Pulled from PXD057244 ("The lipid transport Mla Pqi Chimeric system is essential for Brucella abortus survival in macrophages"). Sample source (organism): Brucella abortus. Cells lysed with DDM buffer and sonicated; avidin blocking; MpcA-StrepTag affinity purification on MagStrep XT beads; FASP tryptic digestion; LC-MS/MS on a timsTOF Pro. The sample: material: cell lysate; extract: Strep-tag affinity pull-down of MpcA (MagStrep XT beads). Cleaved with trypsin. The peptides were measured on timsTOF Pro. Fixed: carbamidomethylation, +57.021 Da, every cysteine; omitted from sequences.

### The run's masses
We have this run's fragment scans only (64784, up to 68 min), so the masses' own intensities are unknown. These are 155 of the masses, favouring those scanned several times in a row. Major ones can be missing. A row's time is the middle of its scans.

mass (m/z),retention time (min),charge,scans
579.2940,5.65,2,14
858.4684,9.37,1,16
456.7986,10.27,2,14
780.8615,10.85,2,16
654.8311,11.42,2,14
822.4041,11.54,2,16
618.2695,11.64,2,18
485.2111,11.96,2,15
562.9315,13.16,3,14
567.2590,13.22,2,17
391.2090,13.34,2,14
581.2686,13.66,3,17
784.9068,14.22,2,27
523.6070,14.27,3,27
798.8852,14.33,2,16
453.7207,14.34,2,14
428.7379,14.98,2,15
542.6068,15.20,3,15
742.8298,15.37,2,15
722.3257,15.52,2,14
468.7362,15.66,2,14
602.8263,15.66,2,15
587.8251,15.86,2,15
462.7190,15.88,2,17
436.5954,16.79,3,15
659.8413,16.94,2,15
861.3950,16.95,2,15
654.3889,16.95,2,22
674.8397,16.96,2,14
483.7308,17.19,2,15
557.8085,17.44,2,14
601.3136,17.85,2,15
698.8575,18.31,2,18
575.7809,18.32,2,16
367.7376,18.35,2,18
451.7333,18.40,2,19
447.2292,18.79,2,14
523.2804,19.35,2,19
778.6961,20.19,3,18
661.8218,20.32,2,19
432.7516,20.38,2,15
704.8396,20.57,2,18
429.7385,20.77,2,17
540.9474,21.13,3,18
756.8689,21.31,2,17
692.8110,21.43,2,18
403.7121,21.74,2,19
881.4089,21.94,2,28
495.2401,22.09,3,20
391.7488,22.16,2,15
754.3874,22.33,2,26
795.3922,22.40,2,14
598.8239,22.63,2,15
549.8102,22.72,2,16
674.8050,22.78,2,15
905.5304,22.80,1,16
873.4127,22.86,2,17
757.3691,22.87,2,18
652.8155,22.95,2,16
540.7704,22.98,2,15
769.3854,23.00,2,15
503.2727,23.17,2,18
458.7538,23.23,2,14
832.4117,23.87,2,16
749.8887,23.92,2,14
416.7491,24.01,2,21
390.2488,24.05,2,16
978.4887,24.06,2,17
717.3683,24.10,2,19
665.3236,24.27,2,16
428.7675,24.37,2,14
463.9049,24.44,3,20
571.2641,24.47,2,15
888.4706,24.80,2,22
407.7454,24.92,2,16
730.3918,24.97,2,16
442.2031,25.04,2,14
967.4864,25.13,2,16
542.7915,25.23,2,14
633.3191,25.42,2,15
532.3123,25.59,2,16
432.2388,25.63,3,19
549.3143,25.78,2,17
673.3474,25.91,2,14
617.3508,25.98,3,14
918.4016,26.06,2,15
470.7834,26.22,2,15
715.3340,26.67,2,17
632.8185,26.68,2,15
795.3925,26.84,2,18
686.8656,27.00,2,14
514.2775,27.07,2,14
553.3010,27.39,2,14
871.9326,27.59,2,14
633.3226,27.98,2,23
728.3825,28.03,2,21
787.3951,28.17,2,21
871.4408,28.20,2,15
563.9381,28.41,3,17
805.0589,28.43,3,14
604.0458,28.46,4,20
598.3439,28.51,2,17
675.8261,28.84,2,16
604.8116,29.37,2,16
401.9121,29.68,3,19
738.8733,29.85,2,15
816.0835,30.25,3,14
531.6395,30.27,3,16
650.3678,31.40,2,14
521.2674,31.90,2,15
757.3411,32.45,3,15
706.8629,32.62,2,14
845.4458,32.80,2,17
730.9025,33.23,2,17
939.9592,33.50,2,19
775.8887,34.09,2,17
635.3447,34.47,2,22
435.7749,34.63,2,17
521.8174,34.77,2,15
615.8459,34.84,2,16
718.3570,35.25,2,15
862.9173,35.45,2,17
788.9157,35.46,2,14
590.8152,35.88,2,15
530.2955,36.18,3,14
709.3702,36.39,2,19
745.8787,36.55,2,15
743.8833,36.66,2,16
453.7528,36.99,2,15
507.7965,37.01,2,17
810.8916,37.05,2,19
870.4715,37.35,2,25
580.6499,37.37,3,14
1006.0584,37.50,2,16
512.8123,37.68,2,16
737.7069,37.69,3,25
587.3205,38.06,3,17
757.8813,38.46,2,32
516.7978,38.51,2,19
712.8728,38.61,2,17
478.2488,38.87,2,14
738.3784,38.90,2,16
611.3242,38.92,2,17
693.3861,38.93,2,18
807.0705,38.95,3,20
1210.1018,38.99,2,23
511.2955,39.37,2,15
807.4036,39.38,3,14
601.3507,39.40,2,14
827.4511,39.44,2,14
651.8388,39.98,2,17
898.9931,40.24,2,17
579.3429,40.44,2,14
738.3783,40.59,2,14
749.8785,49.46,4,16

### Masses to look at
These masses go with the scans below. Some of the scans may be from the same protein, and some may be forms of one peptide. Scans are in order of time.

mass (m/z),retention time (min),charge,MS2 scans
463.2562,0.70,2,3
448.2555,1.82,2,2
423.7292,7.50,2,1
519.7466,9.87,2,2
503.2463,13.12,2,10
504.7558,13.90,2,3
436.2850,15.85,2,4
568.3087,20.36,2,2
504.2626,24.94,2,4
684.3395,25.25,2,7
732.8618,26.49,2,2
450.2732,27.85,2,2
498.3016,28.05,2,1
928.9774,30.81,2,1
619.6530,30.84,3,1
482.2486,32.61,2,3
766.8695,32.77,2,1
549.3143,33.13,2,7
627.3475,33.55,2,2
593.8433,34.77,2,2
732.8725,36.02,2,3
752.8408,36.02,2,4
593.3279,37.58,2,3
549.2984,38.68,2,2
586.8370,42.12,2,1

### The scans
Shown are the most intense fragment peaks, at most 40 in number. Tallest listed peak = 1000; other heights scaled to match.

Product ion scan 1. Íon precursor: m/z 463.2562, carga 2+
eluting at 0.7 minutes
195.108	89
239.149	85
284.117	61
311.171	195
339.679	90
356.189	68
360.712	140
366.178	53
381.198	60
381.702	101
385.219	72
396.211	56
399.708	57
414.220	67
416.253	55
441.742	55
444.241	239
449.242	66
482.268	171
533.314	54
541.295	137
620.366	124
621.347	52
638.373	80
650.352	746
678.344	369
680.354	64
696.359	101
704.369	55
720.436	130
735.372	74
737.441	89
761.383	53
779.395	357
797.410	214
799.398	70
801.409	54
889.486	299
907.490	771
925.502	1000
Fragment ions: y5-NH3++ (311.171); b6++ (339.679); y6-NH3++ (360.712); b7-H2O++ (381.198); y3 (385.219); b4 (444.241); y4 (482.268); b5 (541.295); y5-H2O (620.366); y5-NH3 (621.347); y5 (638.373); a6 (650.352); b6 (678.344); y6 (737.441); b7-H2O (761.383); b7 (779.395); precursor (925.502)
Call: GMVRPHTK
Probability: 99%
From: 3-hydroxydecanoyl-[acyl-carrier-protein] dehydratase (fabA, Q57A93)

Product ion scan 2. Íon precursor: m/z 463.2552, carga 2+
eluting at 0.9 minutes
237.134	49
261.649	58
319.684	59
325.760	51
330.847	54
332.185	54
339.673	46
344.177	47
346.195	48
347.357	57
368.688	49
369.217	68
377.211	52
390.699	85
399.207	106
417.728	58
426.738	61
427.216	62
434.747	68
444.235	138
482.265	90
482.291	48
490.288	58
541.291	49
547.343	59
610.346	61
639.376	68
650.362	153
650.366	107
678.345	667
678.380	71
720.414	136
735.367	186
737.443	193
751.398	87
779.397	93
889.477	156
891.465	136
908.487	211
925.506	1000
The same precursor as scan 1 and at about the same time. Recurring here: that scan's b4, b5, b6, b6++, b7, y4 and y6.
Fragment ions: y5++ (319.684); b6++ (339.673); y6++ (369.217); b4-NH3 (427.216); y7++ (434.747); b4 (444.235); y4 (482.265); int(VRPH) (490.288); b5 (541.291); b6 (678.345); y6-NH3 (720.414); y6 (737.443); a7 (751.398); b7 (779.397)
Call: GMVRPHTK
Probability: 99%
From: 3-hydroxydecanoyl-[acyl-carrier-protein] dehydratase (fabA, Q57A93)

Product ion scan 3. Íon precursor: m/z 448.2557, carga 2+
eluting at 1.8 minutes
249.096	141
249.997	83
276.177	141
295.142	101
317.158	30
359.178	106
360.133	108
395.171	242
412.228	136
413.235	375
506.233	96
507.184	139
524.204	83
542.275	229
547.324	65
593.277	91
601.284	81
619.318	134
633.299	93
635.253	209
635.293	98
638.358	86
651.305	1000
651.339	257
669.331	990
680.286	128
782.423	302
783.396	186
Fragment ions: int(QEH) (395.171); y3 (412.228); y5 (669.331); y6 (782.423)
Call: ILQEHQK
Probability: 90%
From: Integration host factor subunit alpha (ihfA, Q57DX3)

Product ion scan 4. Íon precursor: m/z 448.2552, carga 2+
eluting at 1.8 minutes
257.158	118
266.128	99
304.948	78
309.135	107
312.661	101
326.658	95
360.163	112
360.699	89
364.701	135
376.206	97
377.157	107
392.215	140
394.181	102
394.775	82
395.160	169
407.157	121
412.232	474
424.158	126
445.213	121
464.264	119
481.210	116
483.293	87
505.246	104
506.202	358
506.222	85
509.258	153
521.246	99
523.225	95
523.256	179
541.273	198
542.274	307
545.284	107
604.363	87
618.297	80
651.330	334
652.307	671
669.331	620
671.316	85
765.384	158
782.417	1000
The same precursor as scan 3 and at about the same time. The peaks in common include that scan's y3, y5 and y6.
Fragment ions: y5-NH3++ (326.658); y3 (412.232); int(QEHQ) (523.225); y4-H2O (523.256); y4 (541.273); y5-H2O (651.330); y5-NH3 (652.307); y5 (669.331); y6-NH3 (765.384); y6 (782.417)
Call: ILQEHQK
Probability: 99%
From: Integration host factor subunit alpha (ihfA, Q57DX3)

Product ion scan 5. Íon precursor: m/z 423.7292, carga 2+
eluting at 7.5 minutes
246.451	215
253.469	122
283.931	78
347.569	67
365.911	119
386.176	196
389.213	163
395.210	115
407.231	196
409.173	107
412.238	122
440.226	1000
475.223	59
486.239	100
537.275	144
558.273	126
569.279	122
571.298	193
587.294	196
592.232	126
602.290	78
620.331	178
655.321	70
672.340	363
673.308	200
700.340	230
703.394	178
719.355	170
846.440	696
Fragment ions: no assignments
Call: not identified

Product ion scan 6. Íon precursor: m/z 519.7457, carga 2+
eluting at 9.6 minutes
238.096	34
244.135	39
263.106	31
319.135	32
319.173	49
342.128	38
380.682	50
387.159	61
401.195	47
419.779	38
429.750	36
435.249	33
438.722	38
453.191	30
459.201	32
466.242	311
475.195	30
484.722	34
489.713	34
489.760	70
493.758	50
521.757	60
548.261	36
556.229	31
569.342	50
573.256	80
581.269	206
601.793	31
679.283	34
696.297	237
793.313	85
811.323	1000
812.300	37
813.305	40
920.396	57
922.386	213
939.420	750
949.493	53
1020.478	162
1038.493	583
Fragment ions: y3 (319.173); y4 (466.242); b5-NH3 (556.229); b5 (573.256); y5 (581.269); y6 (696.297); y7-H2O (793.313); y7 (811.323); y8-NH3 (922.386); y8 (939.420); precursor (1038.493)
Call: VKDDDFGSR
Probability: 99%
From: Hypothetical ATP-dependent protease La (BruAb2_0340, Q579B3)

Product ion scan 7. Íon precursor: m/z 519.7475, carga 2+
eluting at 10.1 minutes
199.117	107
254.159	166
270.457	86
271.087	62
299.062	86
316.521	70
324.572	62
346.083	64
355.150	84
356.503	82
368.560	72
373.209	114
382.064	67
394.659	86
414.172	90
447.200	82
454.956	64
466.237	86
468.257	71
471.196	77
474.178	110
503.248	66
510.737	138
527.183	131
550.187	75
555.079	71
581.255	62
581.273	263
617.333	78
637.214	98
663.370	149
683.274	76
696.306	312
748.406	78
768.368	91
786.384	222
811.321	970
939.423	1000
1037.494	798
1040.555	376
Same precursor as scan 6. Recurring here: scan 6's y4, y5, y6, y7 and y8.
Fragment ions: y4 (466.237); precursor-H2O++ (510.737); y5 (581.273); y6 (696.306); y7 (811.321); y8 (939.423)
Call: VKDDDFGSR
Probability: 99%
From: Hypothetical ATP-dependent protease La (BruAb2_0340, Q579B3)

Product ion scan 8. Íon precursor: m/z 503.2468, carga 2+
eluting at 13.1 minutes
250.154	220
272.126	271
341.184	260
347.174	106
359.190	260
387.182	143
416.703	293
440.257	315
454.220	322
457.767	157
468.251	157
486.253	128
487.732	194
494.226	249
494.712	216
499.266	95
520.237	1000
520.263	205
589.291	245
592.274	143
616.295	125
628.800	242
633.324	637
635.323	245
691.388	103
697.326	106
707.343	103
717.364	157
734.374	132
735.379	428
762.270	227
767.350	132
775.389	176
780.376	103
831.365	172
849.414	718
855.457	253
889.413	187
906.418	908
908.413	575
Fragment ions: b3 (272.126); b5-H2O (468.251); b5 (486.253); y4 (520.237); y5-NH3 (616.295); y5 (633.324); y6 (734.374); b8 (831.365); y8 (906.418)
Call: VGDTITEDR
Probability: 99%
From: Elongation factor 4 (lepA, Q576S5)

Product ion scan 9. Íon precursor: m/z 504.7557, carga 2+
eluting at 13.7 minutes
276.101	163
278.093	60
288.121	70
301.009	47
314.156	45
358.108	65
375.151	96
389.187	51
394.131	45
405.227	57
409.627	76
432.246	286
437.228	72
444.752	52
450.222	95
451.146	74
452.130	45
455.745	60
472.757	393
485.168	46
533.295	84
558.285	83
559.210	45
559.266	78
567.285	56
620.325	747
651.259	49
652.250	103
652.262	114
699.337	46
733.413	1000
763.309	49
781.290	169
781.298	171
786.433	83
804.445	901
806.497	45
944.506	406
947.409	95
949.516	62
Fragment ions: b3 (276.101); int(TGE) (288.121); int(STGE) (375.151); b4 (389.187); y4 (432.246); precursor-CH4SO++ (472.757); y5 (533.295); y6 (620.325); y7 (733.413); y8-H2O (786.433); y8 (804.445)
Call: GM(ox)ALSTGEVK
Probability: 99%
From: 3-hydroxydecanoyl-[acyl-carrier-protein] dehydratase (fabA, Q57A93)

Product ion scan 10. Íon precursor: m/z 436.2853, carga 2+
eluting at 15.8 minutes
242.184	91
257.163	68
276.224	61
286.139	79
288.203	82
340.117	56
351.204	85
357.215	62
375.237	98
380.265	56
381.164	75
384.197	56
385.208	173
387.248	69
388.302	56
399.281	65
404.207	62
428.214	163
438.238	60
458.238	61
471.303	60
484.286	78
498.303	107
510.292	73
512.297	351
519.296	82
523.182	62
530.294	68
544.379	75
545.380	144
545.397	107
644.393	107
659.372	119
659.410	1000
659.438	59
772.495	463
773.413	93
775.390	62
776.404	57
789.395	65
Fragment ions: int(IDG) (286.139); a4 (357.215); b4 (385.208); y5 (544.379); y6 (659.410); y7 (772.495)
Call: VIDGVLKK
Probability: 99%
From: Elongation factor 4 (lepA, Q576S5)

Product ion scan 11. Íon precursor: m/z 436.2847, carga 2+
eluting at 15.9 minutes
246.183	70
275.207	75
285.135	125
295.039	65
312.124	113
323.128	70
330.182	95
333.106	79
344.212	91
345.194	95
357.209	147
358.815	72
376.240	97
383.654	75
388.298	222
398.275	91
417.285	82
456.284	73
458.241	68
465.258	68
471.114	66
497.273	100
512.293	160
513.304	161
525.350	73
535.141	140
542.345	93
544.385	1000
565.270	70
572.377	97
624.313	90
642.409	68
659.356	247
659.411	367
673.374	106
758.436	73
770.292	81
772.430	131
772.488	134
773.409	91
Same precursor as scan 10 and at about the same time. Recurring here: scan 10's y5, y6 and y7.
Fragment ions: y2 (275.207); y3 (388.298); int(GVLK) (398.275); y5 (544.385); y6 (659.411); y7 (772.488)
Call: VIDGVLKK
Probability: 98%
From: Elongation factor 4 (lepA, Q576S5)

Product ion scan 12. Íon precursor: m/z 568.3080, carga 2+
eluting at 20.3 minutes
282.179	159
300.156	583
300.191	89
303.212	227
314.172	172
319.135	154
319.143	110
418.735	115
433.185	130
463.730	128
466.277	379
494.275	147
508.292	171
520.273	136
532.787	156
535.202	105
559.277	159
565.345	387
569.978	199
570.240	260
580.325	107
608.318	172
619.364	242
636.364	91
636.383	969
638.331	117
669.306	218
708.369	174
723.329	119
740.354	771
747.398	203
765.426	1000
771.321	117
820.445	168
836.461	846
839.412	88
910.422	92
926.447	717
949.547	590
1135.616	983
Fragment ions: b3 (300.156); y2 (303.212); int(LAE) (314.172); y7++ (418.735); y3 (466.277); y9++ (532.787); y4 (565.345); y5 (636.383); y6 (765.426); y7 (836.461); y8 (949.547); precursor (1135.616)
Call: ADLAEAVYRK
Probability: 99%
From: Integration host factor subunit alpha (ihfA, Q57DX3)

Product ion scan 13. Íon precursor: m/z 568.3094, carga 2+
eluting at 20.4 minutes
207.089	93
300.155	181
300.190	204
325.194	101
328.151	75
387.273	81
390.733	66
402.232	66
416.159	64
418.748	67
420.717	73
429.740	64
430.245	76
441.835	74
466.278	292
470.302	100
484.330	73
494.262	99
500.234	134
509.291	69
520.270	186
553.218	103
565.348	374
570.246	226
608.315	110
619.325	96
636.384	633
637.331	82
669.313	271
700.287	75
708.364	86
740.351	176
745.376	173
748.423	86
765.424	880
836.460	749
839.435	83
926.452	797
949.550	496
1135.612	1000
Same precursor as scan 12 and at about the same time. Recurring here: scan 12's b3, y3, y4, y5, y6, y7 and y8.
Fragment ions: b3 (300.155); y3 (466.278); b5 (500.234); y4 (565.348); y5 (636.384); y6 (765.424); y7 (836.460); y8 (949.550); precursor (1135.612)
Call: ADLAEAVYRK
Probability: 99%
From: Integration host factor subunit alpha (ihfA, Q57DX3)

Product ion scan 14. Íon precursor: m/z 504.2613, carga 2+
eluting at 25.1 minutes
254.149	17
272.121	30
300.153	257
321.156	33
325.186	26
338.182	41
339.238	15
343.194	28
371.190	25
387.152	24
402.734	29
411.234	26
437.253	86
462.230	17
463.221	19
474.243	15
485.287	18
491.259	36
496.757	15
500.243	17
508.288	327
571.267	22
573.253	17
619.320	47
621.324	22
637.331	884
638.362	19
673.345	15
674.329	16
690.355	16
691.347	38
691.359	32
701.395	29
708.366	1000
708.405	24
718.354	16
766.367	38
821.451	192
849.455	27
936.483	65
Against scan 12, the neutral mass is about 128.09 Da lighter. Recurring here: scan 12's b3. Moved by the same mass: scan 12's y3 to 338.182 (y2 here), y4 to 437.253 (y3 here), y5 to 508.288 (y4 here), y6 to 637.331 (y5 here), y7 to 708.366 (y6 here).
Fragment ions: b3 (300.153); y2-NH3 (321.156); y2 (338.182); b4 (371.190); y7++ (411.234); y3 (437.253); int(EAVY) (463.221); y4-NH3 (491.259); b5 (500.243); y4 (508.288); b6 (571.267); y5-H2O (619.320); y5 (637.331); y6-H2O (690.355); y6-NH3 (691.347); y6 (708.366); y7 (821.451); y8 (936.483)
Call: ADLAEAVYR
Probability: 99%
From: Integration host factor subunit alpha (ihfA, Q57DX3)

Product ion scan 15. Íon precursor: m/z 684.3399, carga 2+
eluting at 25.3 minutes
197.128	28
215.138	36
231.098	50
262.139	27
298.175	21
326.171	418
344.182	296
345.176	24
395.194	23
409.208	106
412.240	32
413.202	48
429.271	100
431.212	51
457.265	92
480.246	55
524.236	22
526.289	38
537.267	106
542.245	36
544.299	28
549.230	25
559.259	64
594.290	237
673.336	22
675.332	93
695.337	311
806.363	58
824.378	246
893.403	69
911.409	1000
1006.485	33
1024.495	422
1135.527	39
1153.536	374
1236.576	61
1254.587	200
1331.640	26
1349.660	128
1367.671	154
Fragment ions: b2-H2O (197.128); b2 (215.138); int(TE) (231.098); y2 (262.139); b3-H2O (326.171); b3 (344.182); y3 (409.208); a4 (429.271); int(TEIS) (431.212); b4 (457.265); y4 (480.246); b5-H2O (526.289); y5 (537.267); b5 (544.299); y6 (594.290); b6 (673.336); precursor-H2O++ (675.332); y7 (695.337); y8-H2O (806.363); y8 (824.378); y9-H2O (893.403); y9 (911.409); y10-H2O (1006.485); y10 (1024.495); y11-H2O (1135.527); y11 (1153.536); y12-H2O (1236.576); y12 (1254.587); precursor (1367.671)
Call: ITEISETGGAFDK
Probability: 99%
From: 3-hydroxydecanoyl-[acyl-carrier-protein] dehydratase (fabA, Q57A93)

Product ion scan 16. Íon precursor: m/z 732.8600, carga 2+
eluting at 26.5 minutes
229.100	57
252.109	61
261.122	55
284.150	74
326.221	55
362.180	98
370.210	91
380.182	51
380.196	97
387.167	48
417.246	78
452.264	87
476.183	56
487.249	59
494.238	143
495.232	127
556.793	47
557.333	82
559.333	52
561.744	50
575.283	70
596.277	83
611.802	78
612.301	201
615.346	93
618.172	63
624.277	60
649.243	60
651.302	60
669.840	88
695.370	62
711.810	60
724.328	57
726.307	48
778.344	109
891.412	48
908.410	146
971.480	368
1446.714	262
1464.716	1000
Fragment ions: b3-H2O (362.180); b7-H2O++ (380.182); b3 (380.196); b4 (494.238); y5 (557.333); y11++ (611.802); b12-NH3++ (651.302); b8 (908.410); y9 (971.480); precursor (1464.716)
Call: ELHNPADMPDVVK
Probability: 90%
From: Elongation factor 4 (lepA, Q576S5)

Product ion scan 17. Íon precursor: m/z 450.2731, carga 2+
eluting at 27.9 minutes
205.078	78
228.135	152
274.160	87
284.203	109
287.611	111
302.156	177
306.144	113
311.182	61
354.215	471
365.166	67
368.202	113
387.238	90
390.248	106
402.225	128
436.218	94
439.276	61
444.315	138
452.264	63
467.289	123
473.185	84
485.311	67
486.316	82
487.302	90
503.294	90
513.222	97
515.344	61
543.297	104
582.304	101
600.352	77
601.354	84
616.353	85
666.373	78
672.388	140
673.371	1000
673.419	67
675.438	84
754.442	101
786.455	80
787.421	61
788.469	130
Fragment ions: int(IGM) (302.156); y3-H2O (354.215); y4 (485.311); y5 (616.353); y6 (673.371); y7 (786.455)
Call: IIGMIQPK
Probability: 99%
From: Hypothetical ATP-dependent protease La (BruAb2_0340, Q579B3)

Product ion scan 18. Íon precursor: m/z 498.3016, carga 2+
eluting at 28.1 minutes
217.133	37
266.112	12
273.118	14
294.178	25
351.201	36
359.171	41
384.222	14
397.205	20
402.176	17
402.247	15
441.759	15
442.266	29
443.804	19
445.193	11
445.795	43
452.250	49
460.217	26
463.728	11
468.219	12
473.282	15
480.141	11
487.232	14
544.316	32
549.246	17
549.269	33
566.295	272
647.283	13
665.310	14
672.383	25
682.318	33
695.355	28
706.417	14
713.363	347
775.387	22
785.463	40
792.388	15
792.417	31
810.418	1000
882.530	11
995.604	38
Fragment ions: y4 (402.247); y9++ (441.759); y5 (473.282); y6 (544.316); y7 (672.383); y8 (785.463); y9 (882.530); precursor (995.604)
Call: IPIQAAIGGR
Probability: 90%
From: Elongation factor 4 (lepA, Q576S5)
Probably mixed in: ADPFNTGFK/2 at m/z 498.74, with y3 (351.201); y4 (452.250); y5 (566.295); y6 (713.363); y7 (810.418)

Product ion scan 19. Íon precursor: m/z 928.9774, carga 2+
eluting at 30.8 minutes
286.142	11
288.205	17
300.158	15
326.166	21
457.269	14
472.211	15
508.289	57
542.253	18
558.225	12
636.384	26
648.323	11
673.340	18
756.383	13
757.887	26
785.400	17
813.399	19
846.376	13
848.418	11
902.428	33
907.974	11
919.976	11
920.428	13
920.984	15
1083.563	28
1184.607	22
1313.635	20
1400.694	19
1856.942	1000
Against scan 15, this peptide measures about 489.28 Da heavier. The peaks in common include that scan's b4 and b6. Moved by the same mass: that scan's y6 to 1083.563 (y10 here), y7 to 1184.607 (y11 here), y8 to 1313.635 (y12 here), y9 to 1400.694 (y13 here).
Fragment ions: y2 (288.205); b3-H2O (326.166); b4 (457.269); y4 (508.289); y5 (636.384); y12-H2O++ (648.323); b6 (673.340); b7-H2O (756.383); b8-H2O (813.399); precursor-H2O++ (919.976); y10 (1083.563); y11 (1184.607); y12 (1313.635); y13 (1400.694); precursor (1856.942)
Call: ITEISETGGAFDKGYIR
Probability: 90%
From: 3-hydroxydecanoyl-[acyl-carrier-protein] dehydratase (fabA, Q57A93)

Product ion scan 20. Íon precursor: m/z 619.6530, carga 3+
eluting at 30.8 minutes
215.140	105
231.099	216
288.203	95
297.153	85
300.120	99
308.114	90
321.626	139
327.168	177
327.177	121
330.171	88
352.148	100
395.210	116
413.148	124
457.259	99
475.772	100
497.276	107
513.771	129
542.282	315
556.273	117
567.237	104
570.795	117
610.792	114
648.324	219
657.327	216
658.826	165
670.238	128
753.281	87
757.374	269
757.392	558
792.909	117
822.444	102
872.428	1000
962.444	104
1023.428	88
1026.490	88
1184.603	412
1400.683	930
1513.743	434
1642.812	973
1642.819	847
The same neutral mass as scan 19, in a different charge state and at about the same time. The peaks in common include that scan's b4, y2, y11 and y13.
Fragment ions: b2 (215.140); int(TE) (231.099); y2 (288.203); b4 (457.259); y9++ (513.771); y10++ (542.282); y12-H2O++ (648.324); y12++ (657.327); y14++ (757.392); y16++ (872.428); y11 (1184.603); y13 (1400.683); y14 (1513.743); y15 (1642.812)
Call: ITEISETGGAFDKGYIR
Probability: 99%
From: 3-hydroxydecanoyl-[acyl-carrier-protein] dehydratase (fabA, Q57A93)

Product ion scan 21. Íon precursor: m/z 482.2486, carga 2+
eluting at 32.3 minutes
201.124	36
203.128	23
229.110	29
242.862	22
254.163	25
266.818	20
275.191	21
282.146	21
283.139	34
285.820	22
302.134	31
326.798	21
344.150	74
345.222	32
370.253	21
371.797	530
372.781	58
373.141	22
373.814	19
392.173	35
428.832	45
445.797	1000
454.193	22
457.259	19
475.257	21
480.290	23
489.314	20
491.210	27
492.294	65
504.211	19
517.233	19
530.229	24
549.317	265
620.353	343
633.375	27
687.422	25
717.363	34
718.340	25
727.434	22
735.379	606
Fragment ions: a2 (201.124); b3 (344.150); y3 (345.222); b5-H2O (454.193); y4 (492.294); y5 (549.317); y6 (620.353); y7-H2O (717.363); y7 (735.379)
Call: DLDAGFIGR
Probability: 99%
From: 7-methyl-GTP pyrophosphatase (BruAb1_2043, Q57AJ0)

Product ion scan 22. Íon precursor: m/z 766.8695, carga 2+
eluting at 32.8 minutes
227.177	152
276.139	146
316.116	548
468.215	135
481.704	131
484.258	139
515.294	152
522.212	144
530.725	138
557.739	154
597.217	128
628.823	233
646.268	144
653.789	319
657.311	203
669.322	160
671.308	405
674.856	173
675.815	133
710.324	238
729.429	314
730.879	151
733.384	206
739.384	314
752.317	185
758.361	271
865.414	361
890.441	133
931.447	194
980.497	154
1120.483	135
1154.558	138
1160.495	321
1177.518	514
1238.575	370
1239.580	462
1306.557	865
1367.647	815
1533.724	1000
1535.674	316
Fragment ions: no assignments
Call: not identified

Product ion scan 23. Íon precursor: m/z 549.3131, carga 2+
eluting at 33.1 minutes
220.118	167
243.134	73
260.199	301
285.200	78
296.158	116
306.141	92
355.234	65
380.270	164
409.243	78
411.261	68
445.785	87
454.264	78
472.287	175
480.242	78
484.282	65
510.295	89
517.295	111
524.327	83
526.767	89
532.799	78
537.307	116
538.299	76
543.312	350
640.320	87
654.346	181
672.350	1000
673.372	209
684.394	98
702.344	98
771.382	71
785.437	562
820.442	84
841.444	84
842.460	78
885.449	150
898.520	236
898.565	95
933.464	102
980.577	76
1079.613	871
Fragment ions: int(LE) (243.134); y2 (260.199); b3-NH3 (296.158); b4-NH3 (409.243); y4-H2O (454.264); b5-H2O (537.307); y5 (543.312); y6-H2O (654.346); y6 (672.350); y7 (785.437); y8 (898.520)
Call: QALLEAPDLK
Probability: 99%
From: Hypothetical ATP-dependent protease La (BruAb2_0340, Q579B3)

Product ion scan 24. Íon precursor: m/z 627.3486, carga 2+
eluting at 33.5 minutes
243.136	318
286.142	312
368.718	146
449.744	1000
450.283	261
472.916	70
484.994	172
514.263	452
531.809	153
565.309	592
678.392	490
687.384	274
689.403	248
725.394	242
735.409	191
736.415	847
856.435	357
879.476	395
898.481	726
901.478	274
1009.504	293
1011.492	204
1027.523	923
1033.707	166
Fragment ions: int(LE) (243.136); int(GID) (286.142); y7++ (449.744); y3 (450.283); y8++ (514.263); y4 (565.309); y5 (678.392); y6 (735.409); y7 (898.481); y8-H2O (1009.504); y8 (1027.523)
Call: LLEYGIDFKR
Probability: 99%
From: 3-hydroxydecanoyl-[acyl-carrier-protein] dehydratase (fabA, Q57A93)

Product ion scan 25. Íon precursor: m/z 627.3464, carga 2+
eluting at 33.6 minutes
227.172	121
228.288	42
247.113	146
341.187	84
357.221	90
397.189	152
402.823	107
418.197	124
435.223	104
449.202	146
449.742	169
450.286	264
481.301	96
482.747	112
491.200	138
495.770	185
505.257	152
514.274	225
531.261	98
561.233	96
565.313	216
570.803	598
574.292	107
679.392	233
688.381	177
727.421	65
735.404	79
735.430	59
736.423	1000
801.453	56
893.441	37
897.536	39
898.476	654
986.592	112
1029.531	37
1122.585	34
The same precursor as scan 24 and at about the same time. Recurring here: that scan's y3, y4, y6, y7, y7++ and y8++.
Fragment ions: b2 (227.172); int(YGID) (449.202); y7++ (449.742); y3 (450.286); y8-H2O++ (505.257); y8++ (514.274); y4 (565.313); y9++ (570.803); y6 (735.404); y7 (898.476); y9-H2O (1122.585)
Call: LLEYGIDFKR
Probability: 99%
From: 3-hydroxydecanoyl-[acyl-carrier-protein] dehydratase (fabA, Q57A93)

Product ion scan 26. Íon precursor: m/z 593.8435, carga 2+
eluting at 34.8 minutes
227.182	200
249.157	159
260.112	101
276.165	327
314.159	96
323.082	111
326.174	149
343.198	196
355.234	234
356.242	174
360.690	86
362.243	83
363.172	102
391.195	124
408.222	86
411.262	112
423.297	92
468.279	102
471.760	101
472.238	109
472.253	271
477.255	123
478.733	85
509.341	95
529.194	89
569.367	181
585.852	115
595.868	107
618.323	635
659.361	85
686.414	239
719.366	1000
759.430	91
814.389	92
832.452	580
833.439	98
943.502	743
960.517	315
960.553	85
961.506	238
Fragment ions: y2 (276.165); int(QLT) (343.198); b3 (355.234); y3 (391.195); y8-NH3++ (408.222); y9-H2O++ (471.760); y9-NH3++ (472.253); b5 (569.367); y6 (618.323); y7 (719.366); y8 (832.452); y9 (960.517)
Call: LIQLTGGLDTR
Probability: 99%
From: Elongation factor 4 (lepA, Q576S5)

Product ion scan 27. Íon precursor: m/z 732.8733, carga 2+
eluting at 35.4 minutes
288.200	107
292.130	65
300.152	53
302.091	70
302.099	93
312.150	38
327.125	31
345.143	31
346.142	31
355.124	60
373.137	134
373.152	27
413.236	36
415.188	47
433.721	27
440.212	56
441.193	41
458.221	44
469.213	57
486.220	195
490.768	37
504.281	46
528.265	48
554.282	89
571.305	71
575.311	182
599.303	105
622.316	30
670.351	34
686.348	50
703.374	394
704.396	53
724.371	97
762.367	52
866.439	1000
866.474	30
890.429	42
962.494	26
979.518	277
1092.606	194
Fragment ions: y2 (288.200); int(YQ) (292.130); int(DGE) (302.099); a4 (345.143); b4-H2O (355.124); b4 (373.137); y7++ (433.721); b5 (486.220); y4 (504.281); a6 (571.305); y5 (575.311); b6 (599.303); y6-NH3 (686.348); y6 (703.374); precursor-NH3++ (724.371); b7 (762.367); y7 (866.439); b8 (890.429); y8-NH3 (962.494); y8 (979.518); y9 (1092.606)
Call: ADGELIYQATDLR
Probability: 99%
From: 3-hydroxydecanoyl-[acyl-carrier-protein] dehydratase (fabA, Q57A93)

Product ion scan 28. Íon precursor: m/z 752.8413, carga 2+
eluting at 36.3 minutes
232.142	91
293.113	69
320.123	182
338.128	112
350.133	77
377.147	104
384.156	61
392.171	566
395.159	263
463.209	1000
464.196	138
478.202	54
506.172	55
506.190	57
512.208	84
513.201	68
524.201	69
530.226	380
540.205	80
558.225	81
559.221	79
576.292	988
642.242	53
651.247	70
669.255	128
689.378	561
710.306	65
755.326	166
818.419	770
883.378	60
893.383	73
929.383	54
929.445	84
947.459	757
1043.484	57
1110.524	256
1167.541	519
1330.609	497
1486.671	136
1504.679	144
Fragment ions: y2 (232.142); int(YE) (293.113); b3-H2O (320.123); int(GYE) (350.133); b4-H2O (377.147); int(YGY) (384.156); y3 (392.171); b4 (395.159); y4 (463.209); int(YGYE) (513.201); a5 (530.226); b5-H2O (540.205); b5 (558.225); y5 (576.292); b6-H2O (669.255); y6 (689.378); y7 (818.419); b8 (929.383); y8-H2O (929.445); y8 (947.459); y9 (1110.524); y10 (1167.541); y11 (1330.609); precursor (1504.679)
Call: SSYGYEELLACGR
Probability: 99%
From: 3-hydroxydecanoyl-[acyl-carrier-protein] dehydratase (fabA, Q57A93)

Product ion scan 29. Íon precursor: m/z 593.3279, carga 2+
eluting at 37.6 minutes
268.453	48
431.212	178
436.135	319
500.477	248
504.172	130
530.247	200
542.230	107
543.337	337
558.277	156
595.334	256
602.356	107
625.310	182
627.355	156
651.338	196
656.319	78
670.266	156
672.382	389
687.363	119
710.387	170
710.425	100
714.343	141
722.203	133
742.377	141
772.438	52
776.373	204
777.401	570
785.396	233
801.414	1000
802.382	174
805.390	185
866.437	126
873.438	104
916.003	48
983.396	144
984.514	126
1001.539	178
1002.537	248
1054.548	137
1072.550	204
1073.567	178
Fragment ions: int(EEPW) (542.230); y4 (543.337); b6-H2O (625.310); y5 (672.382); y6 (801.414); y8-NH3 (984.514); y8 (1001.539); y9-H2O (1054.548); y9 (1072.550)
Call: IASIEEPWIK
Probability: 99%
From: Elongation factor 4 (lepA, Q576S5)

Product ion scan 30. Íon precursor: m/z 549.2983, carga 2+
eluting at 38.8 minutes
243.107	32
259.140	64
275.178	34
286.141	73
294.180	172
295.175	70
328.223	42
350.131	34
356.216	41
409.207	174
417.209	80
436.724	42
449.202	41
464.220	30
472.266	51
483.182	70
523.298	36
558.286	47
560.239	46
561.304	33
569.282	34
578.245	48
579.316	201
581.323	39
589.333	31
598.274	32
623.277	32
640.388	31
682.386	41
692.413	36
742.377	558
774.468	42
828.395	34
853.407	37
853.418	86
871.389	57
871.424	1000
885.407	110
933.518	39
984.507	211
Against scan 25, this peptide measures about 156.10 Da lighter. Shifted by that mass: scan 25's y4 to 409.207 (y3 here), y6 to 579.316 (y5 here), y7 to 742.377 (y6 here).
Fragment ions: int(GID) (286.141); y2 (294.180); a3 (328.223); b3 (356.216); y3 (409.207); int(YGID) (449.202); b5-H2O (558.286); y5-H2O (561.304); y5 (579.316); y6 (742.377); y7-H2O (853.407); y7 (871.424); y8 (984.507)
Call: LLEYGIDFK
Probability: 99%
From: 3-hydroxydecanoyl-[acyl-carrier-protein] dehydratase (fabA, Q57A93)

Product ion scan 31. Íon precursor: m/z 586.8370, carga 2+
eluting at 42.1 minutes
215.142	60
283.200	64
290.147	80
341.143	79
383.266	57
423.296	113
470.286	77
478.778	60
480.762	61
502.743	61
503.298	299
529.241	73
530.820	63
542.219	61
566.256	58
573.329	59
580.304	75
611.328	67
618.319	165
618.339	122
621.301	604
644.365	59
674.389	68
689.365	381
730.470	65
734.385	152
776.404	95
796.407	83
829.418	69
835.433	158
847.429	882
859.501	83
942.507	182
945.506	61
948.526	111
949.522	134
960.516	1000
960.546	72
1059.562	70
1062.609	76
Fragment ions: b4 (383.266); y9++ (480.762); y4 (503.298); y5 (618.319); y6 (689.365); y8-H2O (829.418); y8 (847.429); y9-H2O (942.507); y9 (960.516)
Call: LVLGTADGWLK
Probability: 99%
From: 3-hydroxydecanoyl-[acyl-carrier-protein] dehydratase (fabA, Q57A93)

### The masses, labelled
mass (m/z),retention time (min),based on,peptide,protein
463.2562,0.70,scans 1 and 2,GMVRPHTK,fabA
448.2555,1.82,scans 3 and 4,ILQEHQK,ihfA
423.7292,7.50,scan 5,unknown,-
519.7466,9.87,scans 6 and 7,VKDDDFGSR,Hypothetical ATP-dependent protease La (Q579B3)
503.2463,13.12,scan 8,VGDTITEDR,lepA
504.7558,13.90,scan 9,GM(ox)ALSTGEVK,fabA
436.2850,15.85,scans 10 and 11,VIDGVLKK,lepA
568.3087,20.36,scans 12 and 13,ADLAEAVYRK,ihfA
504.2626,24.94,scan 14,ADLAEAVYR,ihfA
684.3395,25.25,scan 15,ITEISETGGAFDK,fabA
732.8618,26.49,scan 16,ELHNPADMPDVVK,lepA
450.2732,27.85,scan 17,IIGMIQPK,Hypothetical ATP-dependent protease La (Q579B3)
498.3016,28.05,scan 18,IPIQAAIGGR,lepA
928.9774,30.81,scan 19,ITEISETGGAFDKGYIR,fabA
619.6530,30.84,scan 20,ITEISETGGAFDKGYIR,fabA
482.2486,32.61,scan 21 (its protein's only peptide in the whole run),DLDAGFIGR,BruAb1_2043 (rests on one peptide)
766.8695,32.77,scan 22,unknown,-
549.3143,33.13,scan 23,QALLEAPDLK,Hypothetical ATP-dependent protease La (Q579B3)
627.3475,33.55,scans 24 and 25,LLEYGIDFKR,fabA
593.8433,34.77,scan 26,LIQLTGGLDTR,lepA
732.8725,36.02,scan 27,ADGELIYQATDLR,fabA
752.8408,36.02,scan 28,SSYGYEELLACGR,fabA
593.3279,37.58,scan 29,IASIEEPWIK,lepA
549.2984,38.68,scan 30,LLEYGIDFK,fabA
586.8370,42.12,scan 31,LVLGTADGWLK,fabA

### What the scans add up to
- Scans 1, 2, 9, 15, 19, 20, 24, 25, 27, 28, 30 and 31: 9 peptides of 3-hydroxydecanoyl-[acyl-carrier-protein] dehydratase (fabA, Q57A93). These scans cover residues 6-18, 40-56, 104-113, 116-133 and 139-162 of its 172 residues.
- Scans 3, 4, 12, 13 and 14: 3 peptides of Integration host factor subunit alpha (ihfA, Q57DX3). These scans cover residues 9-18 and 94-100 of its 107 residues.
- Scans 6, 7, 17 and 23: 3 peptides of Hypothetical ATP-dependent protease La (BruAb2_0340, Q579B3). These scans cover residues 56-63, 198-207 and 224-232 of its 234 residues.
- Scans 8, 10, 11, 16, 18, 26 and 29: 6 peptides of Elongation factor 4 (lepA, Q576S5). These scans cover residues 28-38, 217-224, 275-283, 388-410 and 531-540 of its 602 residues.